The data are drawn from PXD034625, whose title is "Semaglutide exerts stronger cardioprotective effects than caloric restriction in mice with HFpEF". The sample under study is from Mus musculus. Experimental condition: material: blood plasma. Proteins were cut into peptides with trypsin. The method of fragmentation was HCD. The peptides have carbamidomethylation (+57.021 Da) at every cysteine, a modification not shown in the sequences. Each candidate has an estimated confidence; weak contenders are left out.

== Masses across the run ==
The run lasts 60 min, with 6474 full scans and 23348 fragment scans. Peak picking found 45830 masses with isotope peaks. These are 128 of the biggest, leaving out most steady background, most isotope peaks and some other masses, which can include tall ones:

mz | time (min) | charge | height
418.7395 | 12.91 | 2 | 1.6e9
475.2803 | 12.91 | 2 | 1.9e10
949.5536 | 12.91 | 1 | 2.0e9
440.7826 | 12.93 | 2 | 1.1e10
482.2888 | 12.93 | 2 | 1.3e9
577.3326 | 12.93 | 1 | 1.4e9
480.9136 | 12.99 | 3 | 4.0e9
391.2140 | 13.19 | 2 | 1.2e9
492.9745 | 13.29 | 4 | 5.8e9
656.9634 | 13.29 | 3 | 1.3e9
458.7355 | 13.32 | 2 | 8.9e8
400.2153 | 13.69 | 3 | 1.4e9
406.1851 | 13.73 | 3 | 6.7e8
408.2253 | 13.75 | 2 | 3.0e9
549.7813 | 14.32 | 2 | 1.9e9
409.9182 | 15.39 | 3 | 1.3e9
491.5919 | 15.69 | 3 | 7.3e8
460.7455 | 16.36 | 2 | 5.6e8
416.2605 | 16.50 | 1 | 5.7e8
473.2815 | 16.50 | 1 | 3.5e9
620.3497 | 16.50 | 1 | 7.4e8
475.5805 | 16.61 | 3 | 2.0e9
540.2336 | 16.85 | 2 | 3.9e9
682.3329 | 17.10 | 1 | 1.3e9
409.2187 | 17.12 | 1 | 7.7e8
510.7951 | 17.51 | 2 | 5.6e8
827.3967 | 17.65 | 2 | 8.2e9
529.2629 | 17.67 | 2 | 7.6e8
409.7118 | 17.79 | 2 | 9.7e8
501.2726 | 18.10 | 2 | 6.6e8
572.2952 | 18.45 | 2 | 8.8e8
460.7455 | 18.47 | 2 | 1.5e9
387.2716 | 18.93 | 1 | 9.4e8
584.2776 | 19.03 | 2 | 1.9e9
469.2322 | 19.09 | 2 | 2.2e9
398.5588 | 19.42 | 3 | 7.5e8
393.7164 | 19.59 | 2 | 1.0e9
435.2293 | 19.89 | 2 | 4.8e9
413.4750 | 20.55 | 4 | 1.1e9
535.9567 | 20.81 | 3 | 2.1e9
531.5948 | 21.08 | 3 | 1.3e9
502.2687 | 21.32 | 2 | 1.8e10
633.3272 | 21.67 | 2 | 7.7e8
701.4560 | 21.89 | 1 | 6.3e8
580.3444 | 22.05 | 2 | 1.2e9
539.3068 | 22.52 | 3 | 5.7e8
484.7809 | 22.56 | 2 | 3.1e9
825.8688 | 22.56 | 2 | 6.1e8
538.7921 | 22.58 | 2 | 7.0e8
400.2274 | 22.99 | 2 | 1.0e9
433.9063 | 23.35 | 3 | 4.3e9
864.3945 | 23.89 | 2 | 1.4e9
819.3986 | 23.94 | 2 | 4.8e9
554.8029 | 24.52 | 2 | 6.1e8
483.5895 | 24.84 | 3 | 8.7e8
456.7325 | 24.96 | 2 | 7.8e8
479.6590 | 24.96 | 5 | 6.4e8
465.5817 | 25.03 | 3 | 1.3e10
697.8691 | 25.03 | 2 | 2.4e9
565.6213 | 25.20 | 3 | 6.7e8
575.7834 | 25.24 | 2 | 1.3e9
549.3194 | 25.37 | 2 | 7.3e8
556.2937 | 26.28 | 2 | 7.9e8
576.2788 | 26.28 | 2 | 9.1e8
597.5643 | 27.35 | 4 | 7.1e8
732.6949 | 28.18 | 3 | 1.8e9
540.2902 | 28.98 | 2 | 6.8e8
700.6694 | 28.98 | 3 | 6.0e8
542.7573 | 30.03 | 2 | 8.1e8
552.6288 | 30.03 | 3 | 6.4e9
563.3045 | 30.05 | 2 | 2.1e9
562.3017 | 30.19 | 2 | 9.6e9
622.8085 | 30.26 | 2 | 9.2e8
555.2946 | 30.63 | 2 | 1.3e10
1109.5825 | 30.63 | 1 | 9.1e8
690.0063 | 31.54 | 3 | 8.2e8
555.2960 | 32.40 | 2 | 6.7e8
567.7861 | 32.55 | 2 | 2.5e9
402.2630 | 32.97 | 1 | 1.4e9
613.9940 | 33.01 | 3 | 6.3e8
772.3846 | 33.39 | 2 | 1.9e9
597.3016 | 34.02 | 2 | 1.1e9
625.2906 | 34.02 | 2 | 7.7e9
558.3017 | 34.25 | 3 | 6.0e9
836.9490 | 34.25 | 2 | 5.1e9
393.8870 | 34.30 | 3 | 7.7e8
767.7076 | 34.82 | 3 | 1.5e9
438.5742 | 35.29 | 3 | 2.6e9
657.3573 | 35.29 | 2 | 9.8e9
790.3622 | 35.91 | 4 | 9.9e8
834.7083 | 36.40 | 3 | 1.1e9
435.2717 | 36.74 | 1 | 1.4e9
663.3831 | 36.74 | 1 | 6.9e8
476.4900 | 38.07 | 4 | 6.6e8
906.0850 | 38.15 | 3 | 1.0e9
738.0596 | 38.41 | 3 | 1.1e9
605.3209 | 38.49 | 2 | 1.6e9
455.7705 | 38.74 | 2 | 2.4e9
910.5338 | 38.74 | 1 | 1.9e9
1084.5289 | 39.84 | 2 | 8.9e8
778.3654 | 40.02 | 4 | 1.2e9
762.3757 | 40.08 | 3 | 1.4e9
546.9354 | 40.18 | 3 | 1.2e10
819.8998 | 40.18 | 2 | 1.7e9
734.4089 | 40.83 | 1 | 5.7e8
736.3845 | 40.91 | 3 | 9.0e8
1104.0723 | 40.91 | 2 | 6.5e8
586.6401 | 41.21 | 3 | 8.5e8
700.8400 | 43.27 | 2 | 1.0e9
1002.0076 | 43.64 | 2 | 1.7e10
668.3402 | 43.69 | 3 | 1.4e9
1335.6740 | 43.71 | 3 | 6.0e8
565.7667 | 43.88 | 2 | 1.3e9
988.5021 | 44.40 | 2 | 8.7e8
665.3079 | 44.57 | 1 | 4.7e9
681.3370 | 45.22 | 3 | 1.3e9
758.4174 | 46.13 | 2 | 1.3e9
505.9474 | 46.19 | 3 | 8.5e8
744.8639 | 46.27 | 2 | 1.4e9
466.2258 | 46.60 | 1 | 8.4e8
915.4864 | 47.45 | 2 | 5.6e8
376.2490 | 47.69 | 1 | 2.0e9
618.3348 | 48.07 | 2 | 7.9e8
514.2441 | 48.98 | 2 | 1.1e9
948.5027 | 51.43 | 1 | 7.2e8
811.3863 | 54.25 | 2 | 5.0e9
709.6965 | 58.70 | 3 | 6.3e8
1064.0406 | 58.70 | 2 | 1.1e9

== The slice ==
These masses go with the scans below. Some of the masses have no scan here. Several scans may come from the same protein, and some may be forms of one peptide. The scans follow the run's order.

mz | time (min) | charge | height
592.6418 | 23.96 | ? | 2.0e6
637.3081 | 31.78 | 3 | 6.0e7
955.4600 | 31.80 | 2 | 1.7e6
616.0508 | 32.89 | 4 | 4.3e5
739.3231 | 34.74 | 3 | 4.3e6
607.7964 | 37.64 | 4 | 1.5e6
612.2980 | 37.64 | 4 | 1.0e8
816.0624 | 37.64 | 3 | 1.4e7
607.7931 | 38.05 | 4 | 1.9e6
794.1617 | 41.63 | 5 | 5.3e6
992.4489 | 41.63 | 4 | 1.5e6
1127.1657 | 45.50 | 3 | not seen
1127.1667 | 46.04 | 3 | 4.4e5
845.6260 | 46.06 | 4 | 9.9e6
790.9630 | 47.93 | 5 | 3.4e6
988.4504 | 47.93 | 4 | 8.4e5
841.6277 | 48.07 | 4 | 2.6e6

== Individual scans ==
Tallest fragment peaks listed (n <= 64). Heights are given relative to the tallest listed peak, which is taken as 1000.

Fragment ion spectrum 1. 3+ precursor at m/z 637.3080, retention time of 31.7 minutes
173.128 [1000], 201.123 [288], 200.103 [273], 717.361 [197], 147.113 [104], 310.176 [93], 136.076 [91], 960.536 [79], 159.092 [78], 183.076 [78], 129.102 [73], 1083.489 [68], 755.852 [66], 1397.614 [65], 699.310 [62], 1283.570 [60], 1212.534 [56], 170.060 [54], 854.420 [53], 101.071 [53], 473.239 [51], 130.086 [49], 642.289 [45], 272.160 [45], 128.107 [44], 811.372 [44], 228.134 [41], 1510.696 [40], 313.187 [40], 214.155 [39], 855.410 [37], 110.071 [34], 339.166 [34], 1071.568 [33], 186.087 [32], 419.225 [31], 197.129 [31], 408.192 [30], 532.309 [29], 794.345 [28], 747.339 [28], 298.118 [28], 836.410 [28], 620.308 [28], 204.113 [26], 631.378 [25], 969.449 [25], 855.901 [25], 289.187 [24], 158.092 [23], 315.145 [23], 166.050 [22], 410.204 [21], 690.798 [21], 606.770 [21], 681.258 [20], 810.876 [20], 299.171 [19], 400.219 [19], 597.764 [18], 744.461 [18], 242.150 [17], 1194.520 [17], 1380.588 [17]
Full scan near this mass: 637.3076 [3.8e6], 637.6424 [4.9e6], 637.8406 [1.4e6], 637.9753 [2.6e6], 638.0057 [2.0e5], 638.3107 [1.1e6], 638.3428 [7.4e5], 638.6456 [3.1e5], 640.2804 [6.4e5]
Marked peaks: 147.113: y1+, 310.176: y2+, 473.239: y3+, 620.308: y4+, 717.361: y5+, 854.420: y6+, 969.449: y7+, 1083.489: y8+, 1212.534: y9+, 606.770: y9++, 1283.570: y10+, 642.289: y10++, 1397.614: y11+, 699.310: y11++, 1510.696: y12+, 755.852: y12++, 201.123: b2+, 272.160: b3+, 400.219: b4+, 129.102: y1-H2O+, 130.086: y1-NH3+, 1194.520: y9-H2O+, 597.764: y9-H2O++, 1380.588: y11-NH3+, 690.798: y11-NH3++, 747.339: y12-NH3++, 810.876: y13-H2O++, 811.372: y13-NH3++, 173.128: a2+, 158.092: int. NA-CO, 186.087: int. NA, 200.103: int. AQ, 214.155: int. QL-CO, 228.134: int. LN, 242.150: int. QL, 299.171: int. LNA, 313.187: int. IAQ, 408.192: int. PFY, 101.071: imm Q, 110.071: imm H, 136.076: imm Y
Proposed peptides: {"SIAQLNAENDHPFYYK": 0.99}

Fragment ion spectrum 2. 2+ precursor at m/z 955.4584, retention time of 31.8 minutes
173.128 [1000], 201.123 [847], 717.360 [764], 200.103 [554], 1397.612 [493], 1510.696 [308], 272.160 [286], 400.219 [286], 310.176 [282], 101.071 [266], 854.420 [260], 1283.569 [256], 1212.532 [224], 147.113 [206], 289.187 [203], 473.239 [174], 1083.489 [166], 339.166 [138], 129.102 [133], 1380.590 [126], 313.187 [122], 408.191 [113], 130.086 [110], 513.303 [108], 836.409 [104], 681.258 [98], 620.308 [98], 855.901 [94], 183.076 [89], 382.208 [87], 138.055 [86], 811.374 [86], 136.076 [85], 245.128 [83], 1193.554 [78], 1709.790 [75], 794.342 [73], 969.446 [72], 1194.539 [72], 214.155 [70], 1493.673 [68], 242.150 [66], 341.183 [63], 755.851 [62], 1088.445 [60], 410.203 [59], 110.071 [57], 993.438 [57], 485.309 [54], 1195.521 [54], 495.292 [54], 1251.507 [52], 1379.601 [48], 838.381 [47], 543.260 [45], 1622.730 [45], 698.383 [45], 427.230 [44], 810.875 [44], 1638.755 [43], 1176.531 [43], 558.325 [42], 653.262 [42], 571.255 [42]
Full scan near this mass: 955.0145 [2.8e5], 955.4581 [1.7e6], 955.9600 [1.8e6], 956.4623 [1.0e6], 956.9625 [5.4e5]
The same neutral mass as scan 1, in a different charge state and at about the same time. Shared peaks include scan 1's y6+, y7+, y8+, y9+, y10+, y11+, y12+ and y12++.
Marked peaks: 147.113: y1+, 310.176: y2+, 473.239: y3+, 620.308: y4+, 717.360: y5+, 854.420: y6+, 969.446: y7+, 1083.489: y8+, 1212.532: y9+, 1283.569: y10+, 1397.612: y11+, 1510.696: y12+, 755.851: y12++, 1638.755: y13+, 1709.790: y14+, 201.123: b2+, 272.160: b3+, 400.219: b4+, 513.303: b5+, 698.383: b7+, 1193.554: b11+, 129.102: y1-H2O+, 130.086: y1-NH3+, 1379.601: y11-H2O+, 1380.590: y11-NH3+, 1493.673: y12-NH3+, 810.875: y13-H2O++, 811.374: y13-NH3++, 382.208: b4-H2O+, 495.292: b5-H2O+, 1176.531: b11-NH3+, 173.128: a2+, 485.309: a5+, 200.103: int. AQ, 214.155: int. QL-CO, 242.150: int. QL, 245.128: int. PF, 313.187: int. IAQ, 408.191: int. PFY, 427.230: int. AQLN, 571.255: int. PFYY, 101.071: imm Q, 110.071: imm H, 136.076: imm Y
Proposed peptides: {"SIAQLNAENDHPFYYK": 0.99}

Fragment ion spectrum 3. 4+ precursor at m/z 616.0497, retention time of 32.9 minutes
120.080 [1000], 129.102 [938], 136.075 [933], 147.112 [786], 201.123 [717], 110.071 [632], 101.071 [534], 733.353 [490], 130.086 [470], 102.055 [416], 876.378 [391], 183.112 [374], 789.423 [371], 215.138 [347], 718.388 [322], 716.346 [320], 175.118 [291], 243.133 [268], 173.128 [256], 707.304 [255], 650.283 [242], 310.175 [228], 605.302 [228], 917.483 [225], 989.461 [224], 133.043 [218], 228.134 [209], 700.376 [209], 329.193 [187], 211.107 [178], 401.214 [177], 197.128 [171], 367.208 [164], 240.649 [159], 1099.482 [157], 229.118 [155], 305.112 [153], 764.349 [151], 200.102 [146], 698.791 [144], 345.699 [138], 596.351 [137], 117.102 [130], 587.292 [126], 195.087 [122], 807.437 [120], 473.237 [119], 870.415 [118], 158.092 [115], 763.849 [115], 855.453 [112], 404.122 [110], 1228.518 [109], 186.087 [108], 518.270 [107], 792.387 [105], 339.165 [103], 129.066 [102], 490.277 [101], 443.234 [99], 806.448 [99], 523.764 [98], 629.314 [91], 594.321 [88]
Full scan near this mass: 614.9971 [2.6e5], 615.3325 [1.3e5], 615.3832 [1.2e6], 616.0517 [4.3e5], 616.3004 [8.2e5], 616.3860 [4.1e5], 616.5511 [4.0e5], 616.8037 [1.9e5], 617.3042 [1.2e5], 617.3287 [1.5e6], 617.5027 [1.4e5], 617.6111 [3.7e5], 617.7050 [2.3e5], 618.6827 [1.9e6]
Compared with scan 2, this peptide measures about 551.27 Da heavier. The peaks in common include scan 2's y1+, y2+ and y3+.
Marked peaks: 147.112: y1+, 310.175: y2+, 473.237: y3+, 733.353: y5+, 870.415: y6+, 1099.482: y8+, 1228.518: y9+, 650.283: y10++, 707.304: y11++, 763.849: y12++, 229.118: b2+, 807.437: b8+, 129.102: y1-H2O+, 130.086: y1-NH3+, 698.791: y11-NH3++, 211.107: b2-H2O+, 518.270: b5-H2O+, 605.302: b6-H2O+, 718.388: b7-H2O+, 789.423: b8-H2O+, 917.483: b9-H2O+, 102.055: a1+, 201.123: a2+, 158.092: int. NA-CO, 186.087: int. NA, 195.087: int. GH, 200.102: int. AQ, 228.134: int. LN, 101.071: imm Q, 110.071: imm H, 120.080: imm F, 136.075: imm Y, 764.349: y12++ 13C
Proposed peptides: {"EVLGHSIAQLNAENDHP(+15.99)FYYK": 0.70}

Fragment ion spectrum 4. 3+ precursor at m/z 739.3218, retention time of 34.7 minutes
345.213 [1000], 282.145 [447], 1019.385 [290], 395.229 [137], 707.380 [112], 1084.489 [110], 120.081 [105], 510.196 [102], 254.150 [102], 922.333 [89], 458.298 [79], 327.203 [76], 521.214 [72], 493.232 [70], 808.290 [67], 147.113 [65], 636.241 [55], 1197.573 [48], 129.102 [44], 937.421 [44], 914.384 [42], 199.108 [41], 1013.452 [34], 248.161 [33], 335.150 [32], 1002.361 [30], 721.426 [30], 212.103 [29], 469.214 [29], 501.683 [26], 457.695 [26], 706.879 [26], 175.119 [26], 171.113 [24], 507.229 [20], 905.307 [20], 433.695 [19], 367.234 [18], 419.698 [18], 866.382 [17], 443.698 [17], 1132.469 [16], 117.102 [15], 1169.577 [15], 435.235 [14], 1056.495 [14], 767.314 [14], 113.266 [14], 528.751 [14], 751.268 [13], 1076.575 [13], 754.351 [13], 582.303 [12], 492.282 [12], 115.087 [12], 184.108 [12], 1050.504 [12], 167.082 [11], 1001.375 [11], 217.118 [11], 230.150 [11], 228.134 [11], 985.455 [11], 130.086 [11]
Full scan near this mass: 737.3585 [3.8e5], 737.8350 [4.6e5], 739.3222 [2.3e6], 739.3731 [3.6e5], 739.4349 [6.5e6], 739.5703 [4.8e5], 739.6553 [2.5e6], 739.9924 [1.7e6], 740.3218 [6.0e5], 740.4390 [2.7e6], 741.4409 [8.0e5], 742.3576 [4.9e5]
Marked peaks: 175.119: y1+, 335.150: y2+, 521.214: y4+, 636.241: y5+, 751.268: y6+, 808.290: y7+, 922.333: y8+, 1019.385: y9+, 510.196: y9++, 1132.469: y10+, 582.303: b5+, 754.351: b7+, 914.384: b8+, 457.695: b8++, 1013.452: b9+, 507.229: b9++, 1084.489: b10+, 1197.573: b11+, 905.307: y8-NH3+, 1001.375: y9-H2O+, 1002.361: y9-NH3+, 501.683: y9-NH3++, 985.455: a9+, 1056.495: a10+, 1169.577: a11+, 435.235: int. PSLH, 120.081: imm F
Proposed peptides: {"FPSLHGDCVALPNGDDGECR": 0.99}

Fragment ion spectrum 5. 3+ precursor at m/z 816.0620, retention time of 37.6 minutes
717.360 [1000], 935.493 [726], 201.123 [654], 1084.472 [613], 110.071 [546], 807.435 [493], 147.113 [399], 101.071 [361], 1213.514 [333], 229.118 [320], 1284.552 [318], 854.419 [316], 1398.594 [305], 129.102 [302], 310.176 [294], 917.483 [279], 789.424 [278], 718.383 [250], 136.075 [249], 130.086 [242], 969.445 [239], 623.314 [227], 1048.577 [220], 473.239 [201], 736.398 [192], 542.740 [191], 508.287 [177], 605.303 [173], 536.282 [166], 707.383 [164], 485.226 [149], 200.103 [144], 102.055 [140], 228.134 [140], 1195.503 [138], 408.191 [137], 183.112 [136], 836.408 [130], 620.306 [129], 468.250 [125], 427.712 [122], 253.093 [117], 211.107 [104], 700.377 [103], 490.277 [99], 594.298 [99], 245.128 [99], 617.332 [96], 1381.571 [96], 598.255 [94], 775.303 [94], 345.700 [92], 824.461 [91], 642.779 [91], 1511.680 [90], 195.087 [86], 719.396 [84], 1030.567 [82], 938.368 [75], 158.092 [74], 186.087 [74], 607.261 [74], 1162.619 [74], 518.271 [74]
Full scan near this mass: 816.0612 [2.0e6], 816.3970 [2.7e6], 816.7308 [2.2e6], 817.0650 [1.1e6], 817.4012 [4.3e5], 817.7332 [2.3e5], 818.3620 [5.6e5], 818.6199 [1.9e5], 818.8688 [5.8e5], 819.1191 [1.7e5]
Relative to scan 2, the neutral mass is about 536.26 Da heavier. Shared peaks include scan 2's y1+, y2+, y3+, y4+, y5+, y6+ and y7+.
Marked peaks: 147.113: y1+, 310.176: y2+, 473.239: y3+, 620.306: y4+, 717.360: y5+, 854.419: y6+, 427.712: y6++, 969.445: y7+, 485.226: y7++, 1084.472: y8+, 542.740: y8++, 1213.514: y9+, 607.261: y9++, 1284.552: y10+, 642.779: y10++, 1398.594: y11+, 1511.680: y12+, 229.118: b2+, 536.282: b5+, 623.314: b6+, 736.398: b7+, 807.435: b8+, 935.493: b9+, 468.250: b9++, 1048.577: b10+, 1162.619: b11+, 617.332: b12++, 129.102: y1-H2O+, 130.086: y1-NH3+, 1195.503: y9-H2O+, 598.255: y9-H2O++, 1381.571: y11-NH3+, 211.107: b2-H2O+, 518.271: b5-H2O+, 605.303: b6-H2O+, 718.383: b7-H2O+, 789.424: b8-H2O+, 917.483: b9-H2O+, 1030.567: b10-H2O+, 102.055: a1+, 201.123: a2+, 508.287: a5+, 158.092: int. NA-CO, 186.087: int. NA, 195.087: int. GH, 200.103: int. AQ, 228.134: int. LN, 245.128: int. PF, 253.093: int. DH, 408.191: int. PFY, 101.071: imm Q, 110.071: imm H, 136.075: imm Y
Proposed peptides: {"EVLGHSIAQLNAEN(+0.98)DHPFYYK": 0.99}

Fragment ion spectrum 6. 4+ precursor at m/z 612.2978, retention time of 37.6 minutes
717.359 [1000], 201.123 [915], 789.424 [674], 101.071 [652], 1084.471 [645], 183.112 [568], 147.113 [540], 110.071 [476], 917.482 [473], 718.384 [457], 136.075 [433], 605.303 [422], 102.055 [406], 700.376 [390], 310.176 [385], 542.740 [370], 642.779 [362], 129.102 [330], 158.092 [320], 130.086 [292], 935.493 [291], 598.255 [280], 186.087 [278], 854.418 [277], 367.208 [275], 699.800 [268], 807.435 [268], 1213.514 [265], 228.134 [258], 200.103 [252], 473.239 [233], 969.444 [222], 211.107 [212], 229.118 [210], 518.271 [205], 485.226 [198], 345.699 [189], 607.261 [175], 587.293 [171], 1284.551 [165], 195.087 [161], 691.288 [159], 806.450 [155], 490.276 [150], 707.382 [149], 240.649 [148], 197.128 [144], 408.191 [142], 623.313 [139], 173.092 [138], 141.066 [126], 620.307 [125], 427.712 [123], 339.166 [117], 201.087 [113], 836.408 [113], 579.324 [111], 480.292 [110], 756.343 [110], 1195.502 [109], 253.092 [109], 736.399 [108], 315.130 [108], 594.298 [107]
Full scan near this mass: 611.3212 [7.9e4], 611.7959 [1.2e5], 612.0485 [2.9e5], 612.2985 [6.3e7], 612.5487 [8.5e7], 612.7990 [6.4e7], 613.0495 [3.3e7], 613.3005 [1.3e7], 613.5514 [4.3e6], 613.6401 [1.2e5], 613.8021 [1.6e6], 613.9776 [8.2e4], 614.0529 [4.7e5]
The same neutral mass as scan 5, at another charge and at about the same time. The peaks in common include that scan's y7+, y7++, y8+, y8++, y9+, y9++, y10+ and y10++.
Marked peaks: 147.113: y1+, 310.176: y2+, 473.239: y3+, 620.307: y4+, 717.359: y5+, 854.418: y6+, 427.712: y6++, 969.444: y7+, 485.226: y7++, 1084.471: y8+, 542.740: y8++, 1213.514: y9+, 607.261: y9++, 1284.551: y10+, 642.779: y10++, 699.800: y11++, 756.343: y12++, 229.118: b2+, 623.313: b6+, 736.399: b7+, 807.435: b8+, 935.493: b9+, 129.102: y1-H2O+, 130.086: y1-NH3+, 1195.502: y9-H2O+, 598.255: y9-H2O++, 691.288: y11-NH3++, 211.107: b2-H2O+, 518.271: b5-H2O+, 605.303: b6-H2O+, 718.384: b7-H2O+, 789.424: b8-H2O+, 917.482: b9-H2O+, 102.055: a1+, 201.123: a2+, 158.092: int. NA-CO, 173.092: int. AE-CO, 186.087: int. NA, 195.087: int. GH, 200.103: int. AQ, 201.087: int. AE, 228.134: int. LN, 253.092: int. DH, 315.130: int. NAE, 408.191: int. PFY, 101.071: imm Q, 110.071: imm H, 136.075: imm Y
Proposed peptides: {"EVLGHSIAQLNAEN(+0.98)DHPFYYK": 0.99}

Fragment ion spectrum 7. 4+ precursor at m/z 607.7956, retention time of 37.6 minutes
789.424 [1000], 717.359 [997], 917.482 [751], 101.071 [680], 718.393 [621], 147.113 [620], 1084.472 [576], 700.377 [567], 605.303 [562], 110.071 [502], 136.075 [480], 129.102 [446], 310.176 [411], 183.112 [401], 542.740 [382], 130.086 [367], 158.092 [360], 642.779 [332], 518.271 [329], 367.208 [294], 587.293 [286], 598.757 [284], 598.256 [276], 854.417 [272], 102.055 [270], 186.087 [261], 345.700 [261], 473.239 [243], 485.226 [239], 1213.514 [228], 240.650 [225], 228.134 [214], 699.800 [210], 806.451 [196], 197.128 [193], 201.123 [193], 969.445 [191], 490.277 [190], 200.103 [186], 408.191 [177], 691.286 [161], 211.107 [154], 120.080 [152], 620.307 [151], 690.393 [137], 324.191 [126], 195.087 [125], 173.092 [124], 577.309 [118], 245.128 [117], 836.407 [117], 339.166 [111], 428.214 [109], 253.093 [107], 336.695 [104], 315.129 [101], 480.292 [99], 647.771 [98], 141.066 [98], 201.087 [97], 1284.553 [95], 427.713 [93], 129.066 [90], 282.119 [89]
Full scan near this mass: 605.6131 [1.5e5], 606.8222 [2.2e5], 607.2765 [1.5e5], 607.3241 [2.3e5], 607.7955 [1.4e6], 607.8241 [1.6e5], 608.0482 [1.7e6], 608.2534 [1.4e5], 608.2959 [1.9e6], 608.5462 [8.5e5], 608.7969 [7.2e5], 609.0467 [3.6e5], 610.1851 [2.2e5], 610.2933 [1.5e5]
Marked peaks: 147.113: y1+, 310.176: y2+, 473.239: y3+, 620.307: y4+, 717.359: y5+, 854.417: y6+, 427.713: y6++, 969.445: y7+, 485.226: y7++, 598.256: y9++, 129.102: y1-H2O+, 130.086: y1-NH3+, 211.107: b2-H2O+, 324.191: b3-H2O+, 518.271: b5-H2O+, 605.303: b6-H2O+, 718.393: b7-H2O+, 789.424: b8-H2O+, 917.482: b9-H2O+, 102.055: a1+, 201.123: a2+, 158.092: int. NA-CO, 173.092: int. AE-CO, 186.087: int. NA, 195.087: int. GH, 200.103: int. AQ, 201.087: int. AE, 228.134: int. LN, 245.128: int. PF, 253.093: int. DH, 282.119: int. GHS, 315.129: int. NAE, 408.191: int. PFY, 428.214: int. LNAE, 101.071: imm Q, 110.071: imm H, 120.080: imm F, 136.075: imm Y, 598.757: y9++ 13C
Proposed peptides: {"EVLGHSIAQLNAEN(-17.03)DHPFYYK": 0.35}

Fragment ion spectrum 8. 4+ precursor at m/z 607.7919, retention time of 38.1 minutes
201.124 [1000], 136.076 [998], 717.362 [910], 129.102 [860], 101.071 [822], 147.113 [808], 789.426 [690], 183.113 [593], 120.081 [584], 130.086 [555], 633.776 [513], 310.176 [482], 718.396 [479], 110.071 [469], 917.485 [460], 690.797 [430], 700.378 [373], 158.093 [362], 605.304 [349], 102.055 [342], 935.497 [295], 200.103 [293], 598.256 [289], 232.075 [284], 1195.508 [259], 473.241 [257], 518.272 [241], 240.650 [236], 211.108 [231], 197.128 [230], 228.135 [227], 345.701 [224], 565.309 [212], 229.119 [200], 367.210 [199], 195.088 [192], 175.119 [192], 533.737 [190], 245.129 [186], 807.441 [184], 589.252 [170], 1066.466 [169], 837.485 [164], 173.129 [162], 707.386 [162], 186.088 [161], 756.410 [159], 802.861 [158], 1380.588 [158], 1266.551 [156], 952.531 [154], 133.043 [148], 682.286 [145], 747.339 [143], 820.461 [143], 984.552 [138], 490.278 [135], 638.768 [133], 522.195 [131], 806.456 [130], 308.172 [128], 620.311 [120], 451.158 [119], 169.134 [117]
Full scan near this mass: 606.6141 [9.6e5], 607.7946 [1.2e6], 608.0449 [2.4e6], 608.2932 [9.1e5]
Against scan 6, the neutral mass is about 18.02 Da lighter. Recurring here: scan 6's b2+, b8+, b9+, y1+, y2+, y3+, y4+ and y5+. Shifted by that mass, divided by the ion's charge: scan 6's y8+ to 1066.466, y8++ to 533.737, y9+ to 1195.508, y9++ to 598.256, y10+ to 1266.551.
Marked peaks: 147.113: y1+, 310.176: y2+, 473.241: y3+, 620.311: y4+, 717.362: y5+, 1066.466: y8+, 533.737: y8++, 1195.508: y9+, 598.256: y9++, 1266.551: y10+, 633.776: y10++, 1380.588: y11+, 690.797: y11++, 747.339: y12++, 229.119: b2+, 807.441: b8+, 935.497: b9+, 129.102: y1-H2O+, 130.086: y1-NH3+, 589.252: y9-H2O++, 682.286: y11-NH3++, 802.861: y13-NH3++, 211.108: b2-H2O+, 518.272: b5-H2O+, 605.304: b6-H2O+, 718.396: b7-H2O+, 789.426: b8-H2O+, 917.485: b9-H2O+, 102.055: a1+, 201.124: a2+, 158.093: int. NA-CO, 186.088: int. NA, 195.088: int. GH, 200.103: int. AQ, 228.135: int. LN, 245.129: int. PF, 308.172: int. LGH, 101.071: imm Q, 110.071: imm H, 120.081: imm F, 136.076: imm Y
Proposed peptides: {"EVLGHSIAQLNAEN(-17.03)DHPFYYK": 0.70}

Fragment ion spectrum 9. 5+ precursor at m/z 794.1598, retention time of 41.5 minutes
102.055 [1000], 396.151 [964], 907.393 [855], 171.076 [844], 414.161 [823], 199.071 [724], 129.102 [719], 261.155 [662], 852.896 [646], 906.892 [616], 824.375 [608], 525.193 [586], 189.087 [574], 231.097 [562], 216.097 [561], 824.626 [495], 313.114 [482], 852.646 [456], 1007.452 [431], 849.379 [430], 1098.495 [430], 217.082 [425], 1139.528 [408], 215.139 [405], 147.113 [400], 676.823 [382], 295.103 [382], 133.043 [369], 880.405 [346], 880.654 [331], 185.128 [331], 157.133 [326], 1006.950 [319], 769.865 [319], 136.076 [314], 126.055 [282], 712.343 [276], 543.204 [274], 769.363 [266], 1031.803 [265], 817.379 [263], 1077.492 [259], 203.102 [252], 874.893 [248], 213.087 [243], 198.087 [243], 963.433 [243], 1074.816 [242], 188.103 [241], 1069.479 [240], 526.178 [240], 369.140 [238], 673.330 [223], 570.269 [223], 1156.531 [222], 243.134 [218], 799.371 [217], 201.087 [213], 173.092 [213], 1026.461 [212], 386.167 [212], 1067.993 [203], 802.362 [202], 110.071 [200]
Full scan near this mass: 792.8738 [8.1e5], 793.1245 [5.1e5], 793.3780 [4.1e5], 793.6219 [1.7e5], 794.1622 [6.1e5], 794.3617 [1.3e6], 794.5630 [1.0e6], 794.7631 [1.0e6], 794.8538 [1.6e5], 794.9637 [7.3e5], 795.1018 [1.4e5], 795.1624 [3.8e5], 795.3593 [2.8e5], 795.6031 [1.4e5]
Marked peaks: 147.113: y1+, 261.155: y2+, 673.330: y5+, 1139.528: y8+, 570.269: y8++, 676.823: y10++, 712.343: y11++, 769.363: y12++, 849.379: y13++, 906.892: y14++, 963.433: y15++, 1006.950: y16++, 1031.803: y25+++, 1074.816: y26+++, 1098.495: y27+++, 217.082: b2+, 129.102: y1-H2O+, 817.379: y13-CH4SO++, 874.893: y14-CH4SO++, 199.071: b2-H2O+, 313.114: b3-H2O+, 414.161: b4-H2O+, 543.204: b5-H2O+, 1069.479: b19-NH3++, 102.055: a1+, 189.087: a2+, 157.133: int. LA-CO, 173.092: int. AE-CO, 185.128: int. LA, 188.103: int. NT-CO, 198.087: int. NT-H2O, 201.087: int. AE, 203.102: int. TE-CO, 213.087: int. TE-H2O, 215.139: int. EL-CO, 216.097: int. NT, 231.097: int. TE, 243.134: int. EL, 110.071: imm H, 133.043: imm C(cam), 136.076: imm Y, 769.865: y12++ 13C, 907.393: y14++ 13C, 1007.452: y16++ 13C
Proposed peptides: {"ESNTELAEDCEIKHLGQSLDCNANVYM(+15.99)RPWENK": 0.90}

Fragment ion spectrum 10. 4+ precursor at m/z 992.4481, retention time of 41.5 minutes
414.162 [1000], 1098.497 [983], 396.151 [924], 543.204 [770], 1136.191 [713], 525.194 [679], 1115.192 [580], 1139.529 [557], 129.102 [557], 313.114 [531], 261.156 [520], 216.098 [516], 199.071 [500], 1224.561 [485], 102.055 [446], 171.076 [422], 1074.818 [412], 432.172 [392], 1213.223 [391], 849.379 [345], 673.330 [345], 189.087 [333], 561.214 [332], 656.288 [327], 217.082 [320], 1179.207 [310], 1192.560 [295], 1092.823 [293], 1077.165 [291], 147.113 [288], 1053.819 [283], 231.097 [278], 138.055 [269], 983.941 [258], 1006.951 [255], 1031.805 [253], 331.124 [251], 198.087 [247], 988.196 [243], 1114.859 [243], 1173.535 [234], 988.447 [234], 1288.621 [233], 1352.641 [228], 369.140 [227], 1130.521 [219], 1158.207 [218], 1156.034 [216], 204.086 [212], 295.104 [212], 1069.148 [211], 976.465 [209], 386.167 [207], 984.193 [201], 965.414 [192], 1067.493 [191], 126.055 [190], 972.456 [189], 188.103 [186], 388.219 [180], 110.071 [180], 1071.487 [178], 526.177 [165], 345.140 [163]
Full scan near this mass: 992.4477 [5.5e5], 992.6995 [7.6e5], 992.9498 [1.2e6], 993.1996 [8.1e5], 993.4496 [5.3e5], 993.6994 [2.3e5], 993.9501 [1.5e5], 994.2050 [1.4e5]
The same neutral mass as scan 9, in a different charge state and at about the same time. The peaks in common include that scan's y2+, y5+, y8+, y13++, y16++, y25+++, y26+++ and y27+++.
Marked peaks: 147.113: y1+, 261.156: y2+, 673.330: y5+, 976.465: y7+, 1139.529: y8+, 1352.641: y10+, 849.379: y13++, 1006.951: y16++, 1156.034: y19++, 1224.561: y20++, 1288.621: y21++, 1031.805: y25+++, 1074.818: y26+++, 1098.497: y27+++, 1136.191: y28+++, 1179.207: y29+++, 217.082: b2+, 331.124: b3+, 432.172: b4+, 561.214: b5+, 129.102: y1-H2O+, 1192.560: y20-CH4SO++, 199.071: b2-H2O+, 313.114: b3-H2O+, 414.162: b4-H2O+, 543.204: b5-H2O+, 656.288: b6-H2O+, 102.055: a1+, 189.087: a2+, 988.196: precursor-NH3++++, 188.103: int. NT-CO, 198.087: int. NT-H2O, 216.098: int. NT, 231.097: int. TE, 345.140: int. NTE, 110.071: imm H, 988.447: precursor-NH3++++ 13C
Proposed peptides: {"ESNTELAEDCEIKHLGQSLDCNANVYM(+15.99)RPWENK": 0.99}

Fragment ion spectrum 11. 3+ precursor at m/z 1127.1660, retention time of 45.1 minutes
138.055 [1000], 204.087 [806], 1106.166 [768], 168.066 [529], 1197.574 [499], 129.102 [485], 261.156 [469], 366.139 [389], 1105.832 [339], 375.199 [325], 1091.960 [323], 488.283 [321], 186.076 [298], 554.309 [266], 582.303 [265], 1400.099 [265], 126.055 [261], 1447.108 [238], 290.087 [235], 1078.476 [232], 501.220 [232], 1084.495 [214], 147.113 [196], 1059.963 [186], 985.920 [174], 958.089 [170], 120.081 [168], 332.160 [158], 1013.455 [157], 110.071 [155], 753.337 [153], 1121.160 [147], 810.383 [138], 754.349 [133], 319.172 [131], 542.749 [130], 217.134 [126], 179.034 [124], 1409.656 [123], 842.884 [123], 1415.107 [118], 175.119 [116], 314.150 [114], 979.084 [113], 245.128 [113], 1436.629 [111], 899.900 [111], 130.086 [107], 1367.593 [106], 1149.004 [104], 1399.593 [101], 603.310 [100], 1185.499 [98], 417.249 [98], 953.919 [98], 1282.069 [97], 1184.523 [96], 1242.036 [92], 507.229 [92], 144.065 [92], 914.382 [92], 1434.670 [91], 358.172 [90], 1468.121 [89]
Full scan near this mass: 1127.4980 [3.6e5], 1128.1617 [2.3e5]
Compared with scan 4, this peptide measures about 1163.53 Da heavier. Recurring here: that scan's b5+, b7+, b8+, b9+, b9++, b10+ and b11+. Moved by the same mass, divided by the ion's charge: scan 4's y9++ to 1091.960 (y19++ here).
Marked peaks: 147.113: y1+, 261.156: y2+, 375.199: y3+, 488.283: y4+, 603.310: y5+, 899.900: y15++, 985.920: y17++, 1091.960: y19++, 1399.593: y25++, 1468.121: y26++, 245.128: b2+, 332.160: b3+, 582.303: b5+, 754.349: b7+, 914.382: b8+, 1013.455: b9+, 507.229: b9++, 1084.495: b10+, 542.749: b10++, 1197.574: b11+, 1409.656: b13+, 1185.499: b22++, 1242.036: b23++, 129.102: y1-H2O+, 130.086: y1-NH3+, 358.172: y3-NH3+, 953.919: y17-CH4SO++, 1059.963: y19-CH4SO++, 1367.593: y25-CH4SO++, 314.150: b3-H2O+, 217.134: a2+, 554.309: a5+, 1105.832: precursor-CH4SO+++, 1121.160: precursor-H2O+++, 110.071: imm H, 120.081: imm F, 1106.166: precursor-CH4SO+++ 13C, 1400.099: y25++ 13C
Proposed peptides: {"FPSLHGDCVALPN(+0.98)GDDGECRGNLFM(+15.99)DINNK": 0.98}

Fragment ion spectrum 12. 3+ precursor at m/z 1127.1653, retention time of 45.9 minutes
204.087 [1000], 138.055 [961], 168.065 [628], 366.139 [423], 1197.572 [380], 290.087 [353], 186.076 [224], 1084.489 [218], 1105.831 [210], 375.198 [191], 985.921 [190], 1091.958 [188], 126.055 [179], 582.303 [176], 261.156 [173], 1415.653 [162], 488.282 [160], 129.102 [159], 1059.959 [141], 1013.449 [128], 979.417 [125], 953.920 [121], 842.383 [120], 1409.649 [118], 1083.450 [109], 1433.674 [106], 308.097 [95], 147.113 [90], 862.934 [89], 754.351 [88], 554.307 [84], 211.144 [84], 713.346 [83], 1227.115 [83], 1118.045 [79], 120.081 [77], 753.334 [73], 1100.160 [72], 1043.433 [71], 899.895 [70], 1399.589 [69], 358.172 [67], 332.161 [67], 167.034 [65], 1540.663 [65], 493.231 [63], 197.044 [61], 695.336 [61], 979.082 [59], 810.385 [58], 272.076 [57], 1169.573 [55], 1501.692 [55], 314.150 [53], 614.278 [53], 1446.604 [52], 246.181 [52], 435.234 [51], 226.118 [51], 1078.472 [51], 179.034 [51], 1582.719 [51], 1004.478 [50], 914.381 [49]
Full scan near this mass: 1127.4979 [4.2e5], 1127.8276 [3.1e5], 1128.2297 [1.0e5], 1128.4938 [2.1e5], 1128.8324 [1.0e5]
Same precursor as scan 11. The peaks in common include scan 11's y1+, y2+, y3+, y4+, y15++, y17++, y19++ and y25++.
Marked peaks: 147.113: y1+, 261.156: y2+, 375.198: y3+, 488.282: y4+, 842.383: y14++, 899.895: y15++, 985.921: y17++, 1043.433: y18++, 1091.958: y19++, 1399.589: y25++, 332.161: b3+, 582.303: b5+, 754.351: b7+, 914.381: b8+, 1013.449: b9+, 1084.489: b10+, 1197.572: b11+, 1409.649: b13+, 1446.604: b26++, 129.102: y1-H2O+, 358.172: y3-NH3+, 810.385: y14-CH4SO++, 953.920: y17-CH4SO++, 1059.959: y19-CH4SO++, 1083.450: y19-NH3++, 314.150: b3-H2O+, 554.307: a5+, 1169.573: a11+, 1105.831: precursor-CH4SO+++, 435.234: int. PSLH, 120.081: imm F
Proposed peptides: {"FPSLHGDCVALPN(+0.98)GDDGECRGNLFM(+15.99)DINNK": 0.99}

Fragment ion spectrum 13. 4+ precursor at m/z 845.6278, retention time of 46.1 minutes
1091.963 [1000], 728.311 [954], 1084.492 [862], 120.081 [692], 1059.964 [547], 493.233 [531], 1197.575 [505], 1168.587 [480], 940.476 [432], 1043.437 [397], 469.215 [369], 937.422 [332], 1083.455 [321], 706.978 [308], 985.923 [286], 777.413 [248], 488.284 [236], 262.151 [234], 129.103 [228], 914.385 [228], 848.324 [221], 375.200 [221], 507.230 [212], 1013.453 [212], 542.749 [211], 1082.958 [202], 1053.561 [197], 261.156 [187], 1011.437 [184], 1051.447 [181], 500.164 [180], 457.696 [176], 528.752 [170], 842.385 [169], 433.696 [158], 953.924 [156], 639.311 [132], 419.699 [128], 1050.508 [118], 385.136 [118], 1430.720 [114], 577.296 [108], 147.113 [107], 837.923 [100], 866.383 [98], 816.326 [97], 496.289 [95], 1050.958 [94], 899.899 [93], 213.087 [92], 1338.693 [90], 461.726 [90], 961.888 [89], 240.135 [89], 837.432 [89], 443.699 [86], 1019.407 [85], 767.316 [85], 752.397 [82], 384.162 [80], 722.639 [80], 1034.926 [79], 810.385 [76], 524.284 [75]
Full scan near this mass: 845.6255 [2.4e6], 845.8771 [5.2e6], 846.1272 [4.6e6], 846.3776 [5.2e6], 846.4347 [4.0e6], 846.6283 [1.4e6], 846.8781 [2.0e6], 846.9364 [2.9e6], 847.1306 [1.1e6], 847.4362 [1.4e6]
The same neutral mass as scan 11, in a different charge state. The peaks in common include scan 11's b11+, y1+, y2+, y3+, y4+, y15++, y17++ and y19++.
Marked peaks: 147.113: y1+, 261.156: y2+, 375.200: y3+, 488.284: y4+, 842.385: y14++, 899.899: y15++, 985.923: y17++, 1043.437: y18++, 1091.963: y19++, 728.311: y19+++, 914.385: b8+, 457.696: b8++, 1013.453: b9+, 507.230: b9++, 1084.492: b10+, 542.749: b10++, 1197.575: b11+, 129.103: y1-H2O+, 810.385: y14-CH4SO++, 953.924: y17-CH4SO++, 1011.437: y18-CH4SO++, 1034.926: y18-NH3++, 1059.964: y19-CH4SO++, 1082.958: y19-H2O++, 1083.455: y19-NH3++, 213.087: int. PN(+0.98), 385.136: int. PN(+0.98)GD, 500.164: int. PN(+0.98)GDD, 120.081: imm F
Proposed peptides: {"FPSLHGDCVALPN(+0.98)GDDGECRGNLFM(+15.99)DINNK": 0.90}

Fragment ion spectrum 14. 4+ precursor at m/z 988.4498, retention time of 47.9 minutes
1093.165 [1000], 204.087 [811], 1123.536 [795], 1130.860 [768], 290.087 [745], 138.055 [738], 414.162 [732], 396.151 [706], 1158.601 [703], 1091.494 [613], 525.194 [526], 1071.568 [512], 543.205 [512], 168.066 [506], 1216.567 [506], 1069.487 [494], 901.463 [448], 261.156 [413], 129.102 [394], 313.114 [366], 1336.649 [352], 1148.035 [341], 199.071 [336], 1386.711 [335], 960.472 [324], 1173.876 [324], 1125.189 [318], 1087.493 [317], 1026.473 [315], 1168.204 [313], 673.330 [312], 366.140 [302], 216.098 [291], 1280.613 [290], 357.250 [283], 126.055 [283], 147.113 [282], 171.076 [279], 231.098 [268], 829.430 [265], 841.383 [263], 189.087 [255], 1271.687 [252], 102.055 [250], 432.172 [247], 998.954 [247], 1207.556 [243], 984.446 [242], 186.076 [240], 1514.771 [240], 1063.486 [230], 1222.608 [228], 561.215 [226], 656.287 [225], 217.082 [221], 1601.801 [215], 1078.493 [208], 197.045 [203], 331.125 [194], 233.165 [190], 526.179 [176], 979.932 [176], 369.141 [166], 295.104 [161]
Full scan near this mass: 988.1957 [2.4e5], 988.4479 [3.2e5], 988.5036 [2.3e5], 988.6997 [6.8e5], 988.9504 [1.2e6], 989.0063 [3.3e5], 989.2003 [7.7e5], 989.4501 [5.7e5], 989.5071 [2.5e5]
Compared with scan 9, the neutral mass is about 15.99 Da lighter. Shared peaks include that scan's b2+, y1+, y2+ and y5+. Shifted by that mass, divided by the ion's charge: that scan's y8+ to 1123.536, y13++ to 841.383, y16++ to 998.954, y25+++ to 1026.473, y26+++ to 1069.487.
Marked peaks: 147.113: y1+, 261.156: y2+, 673.330: y5+, 829.430: y6+, 960.472: y7+, 1123.536: y8+, 1222.608: y9+, 1336.649: y10+, 841.383: y13++, 998.954: y16++, 1091.494: y18++, 1148.035: y19++, 1216.567: y20++, 1280.613: y21++, 1026.473: y25+++, 1069.487: y26+++, 1093.165: y27+++, 1130.860: y28+++, 1173.876: y29+++, 1207.556: y30+++, 217.082: b2+, 331.125: b3+, 432.172: b4+, 561.215: b5+, 129.102: y1-H2O+, 199.071: b2-H2O+, 313.114: b3-H2O+, 414.162: b4-H2O+, 543.205: b5-H2O+, 656.287: b6-H2O+, 102.055: a1+, 189.087: a2+, 216.098: int. NT, 231.098: int. TE
Proposed peptides: {"ESNTELAEDCEIKHLGQSLDCNANVYMRPWENK": 0.99}
Probably co-isolated: IFNSGADLSGITEENAPLK (2+), giving 357.250: y3+, 901.463: y8+, 1071.568: y10+, 1158.601: y11+, 1271.687: y12+, 1386.711: y13+, 1514.771: y15+, 1601.801: y16+

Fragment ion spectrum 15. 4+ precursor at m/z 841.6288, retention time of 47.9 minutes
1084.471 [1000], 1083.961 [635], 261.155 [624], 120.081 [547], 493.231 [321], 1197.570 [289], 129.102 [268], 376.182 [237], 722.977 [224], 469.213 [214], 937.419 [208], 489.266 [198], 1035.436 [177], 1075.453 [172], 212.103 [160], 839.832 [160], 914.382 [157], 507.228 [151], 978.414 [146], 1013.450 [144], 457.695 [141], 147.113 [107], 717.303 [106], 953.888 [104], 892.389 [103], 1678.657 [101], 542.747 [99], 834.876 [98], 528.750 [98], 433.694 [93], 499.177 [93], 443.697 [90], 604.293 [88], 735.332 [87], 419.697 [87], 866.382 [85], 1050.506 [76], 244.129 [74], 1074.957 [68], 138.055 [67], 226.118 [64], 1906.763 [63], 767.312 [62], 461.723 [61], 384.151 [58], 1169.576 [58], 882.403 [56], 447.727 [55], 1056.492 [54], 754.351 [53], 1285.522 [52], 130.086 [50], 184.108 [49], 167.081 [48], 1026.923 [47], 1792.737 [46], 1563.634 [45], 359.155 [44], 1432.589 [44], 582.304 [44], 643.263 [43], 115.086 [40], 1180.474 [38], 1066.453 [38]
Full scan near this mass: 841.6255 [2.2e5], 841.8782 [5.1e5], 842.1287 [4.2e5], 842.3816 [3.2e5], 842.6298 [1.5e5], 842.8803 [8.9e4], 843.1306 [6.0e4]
Relative to scan 12, the neutral mass is about 15.99 Da lighter. The peaks in common include scan 12's b5+, b7+, b8+, b9+, b11+, y1+ and y2+. Shifted by that mass, divided by the ion's charge: that scan's y18++ to 1035.436, y19++ to 1083.961.
Marked peaks: 147.113: y1+, 261.155: y2+, 376.182: y3+, 489.266: y4+, 604.293: y5+, 735.332: y6+, 882.403: y7+, 834.876: y14++, 892.389: y15++, 978.414: y17++, 1035.436: y18++, 1083.961: y19++, 722.977: y19+++, 582.304: b5+, 754.351: b7+, 914.382: b8+, 457.695: b8++, 1013.450: b9+, 507.228: b9++, 542.747: b10++, 1197.570: b11+, 129.102: y1-H2O+, 130.086: y1-NH3+, 244.129: y2-NH3+, 359.155: y3-NH3+, 1026.923: y18-NH3++, 1074.957: y19-H2O++, 1075.453: y19-NH3++, 1169.576: a11+, 184.108: int. PN-CO, 212.103: int. PN, 384.151: int. PNGD, 499.177: int. PNGDD, 120.081: imm F, 1084.471: y19++ 13C
Proposed peptides: {"FPSLHGDCVALPNGDDGECRGNLFMDIN(+0.98)NK": 0.95}

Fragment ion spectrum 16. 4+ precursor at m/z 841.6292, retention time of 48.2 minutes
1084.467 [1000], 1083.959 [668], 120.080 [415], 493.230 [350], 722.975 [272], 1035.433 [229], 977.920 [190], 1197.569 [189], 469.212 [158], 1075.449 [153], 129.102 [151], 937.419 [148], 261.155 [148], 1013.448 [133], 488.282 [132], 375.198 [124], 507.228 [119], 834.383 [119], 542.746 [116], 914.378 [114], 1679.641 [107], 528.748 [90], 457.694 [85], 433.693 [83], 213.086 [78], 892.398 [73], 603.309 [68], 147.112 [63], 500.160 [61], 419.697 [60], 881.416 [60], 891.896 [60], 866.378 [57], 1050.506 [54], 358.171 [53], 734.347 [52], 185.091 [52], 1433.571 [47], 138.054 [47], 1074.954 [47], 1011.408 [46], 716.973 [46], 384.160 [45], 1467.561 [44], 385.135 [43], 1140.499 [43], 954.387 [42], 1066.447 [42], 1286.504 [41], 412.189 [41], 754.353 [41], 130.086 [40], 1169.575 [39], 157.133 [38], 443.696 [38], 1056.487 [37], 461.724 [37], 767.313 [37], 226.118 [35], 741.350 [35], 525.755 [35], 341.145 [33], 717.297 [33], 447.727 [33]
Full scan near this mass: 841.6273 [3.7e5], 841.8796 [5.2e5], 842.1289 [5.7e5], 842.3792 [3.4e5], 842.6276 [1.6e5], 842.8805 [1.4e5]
The same precursor as scan 15 and at about the same time. A modification may sit on another residue here, which would move the fragments between the two sites. The peaks in common include that scan's b9++, b10++, b11+, y1+, y2+, y18++, y19++ and y19+++.
Marked peaks: 147.112: y1+, 261.155: y2+, 375.198: y3+, 488.282: y4+, 603.309: y5+, 734.347: y6+, 881.416: y7+, 741.350: y12++, 834.383: y14++, 891.896: y15++, 977.920: y17++, 1035.433: y18++, 1083.959: y19++, 722.975: y19+++, 1140.499: y20++, 754.353: b7+, 914.378: b8+, 457.694: b8++, 1013.448: b9+, 507.228: b9++, 542.746: b10++, 1197.569: b11+, 129.102: y1-H2O+, 130.086: y1-NH3+, 358.171: y3-NH3+, 1074.954: y19-H2O++, 1075.449: y19-NH3++, 1169.575: a11+, 185.091: int. PS, 213.086: int. PN(+0.98), 385.135: int. PN(+0.98)GD, 500.160: int. PN(+0.98)GDD, 120.080: imm F, 892.398: y15++ 13C, 1084.467: y19++ 13C
Proposed peptides: {"FPSLHGDCVALPN(+0.98)GDDGECRGNLFMDINNK": 0.98}

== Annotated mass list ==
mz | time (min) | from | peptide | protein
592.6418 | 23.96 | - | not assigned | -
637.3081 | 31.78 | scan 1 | SIAQLNAENDHPFYYK | Kng1
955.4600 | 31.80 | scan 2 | SIAQLNAENDHPFYYK | Kng1
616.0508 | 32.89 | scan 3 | EVLGHSIAQLNAENDHP(+15.99)FYYK (uncertain) | Kng1, if the peptide is right
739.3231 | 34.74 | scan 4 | FPSLHGDCVALPNGDDGECR | Kng1
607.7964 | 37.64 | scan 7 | EVLGHSIAQLNAEN(-17.03)DHPFYYK (only a guess) | Kng1, if the peptide is right
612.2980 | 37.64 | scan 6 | EVLGHSIAQLNAEN(+0.98)DHPFYYK | Kng1
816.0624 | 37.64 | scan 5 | EVLGHSIAQLNAEN(+0.98)DHPFYYK | Kng1
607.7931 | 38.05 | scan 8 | EVLGHSIAQLNAEN(-17.03)DHPFYYK (uncertain) | Kng1, if the peptide is right
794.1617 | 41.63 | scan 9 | ESNTELAEDCEIKHLGQSLDCNANVYM(+15.99)RPWENK | Kng1
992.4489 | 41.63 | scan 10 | ESNTELAEDCEIKHLGQSLDCNANVYM(+15.99)RPWENK | Kng1
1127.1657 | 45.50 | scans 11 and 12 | FPSLHGDCVALPN(+0.98)GDDGECRGNLFM(+15.99)DINNK | Kng1
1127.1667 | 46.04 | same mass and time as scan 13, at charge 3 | FPSLHGDCVALPN(+0.98)GDDGECRGNLFM(+15.99)DINNK | Kng1
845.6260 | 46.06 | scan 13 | FPSLHGDCVALPN(+0.98)GDDGECRGNLFM(+15.99)DINNK | Kng1
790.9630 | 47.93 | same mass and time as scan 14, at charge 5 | ESNTELAEDCEIKHLGQSLDCNANVYMRPWENK | Kng1
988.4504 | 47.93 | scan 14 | ESNTELAEDCEIKHLGQSLDCNANVYMRPWENK | Kng1
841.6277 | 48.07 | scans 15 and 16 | FPSLHGDCVALPN(+0.98)GDDGECRGNLFMDINNK | Kng1

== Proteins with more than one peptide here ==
- Scans 1, 2, 4, 5, 6, 9, 10, 11, 12, 13, 14, 15 and 16: 5 peptides of Kininogen-1 (Kng1, O08677). These scans cover residues 210-239, 279-299 and 330-362 of its 661 residues. Scans 3, 7 and 8 may belong here too.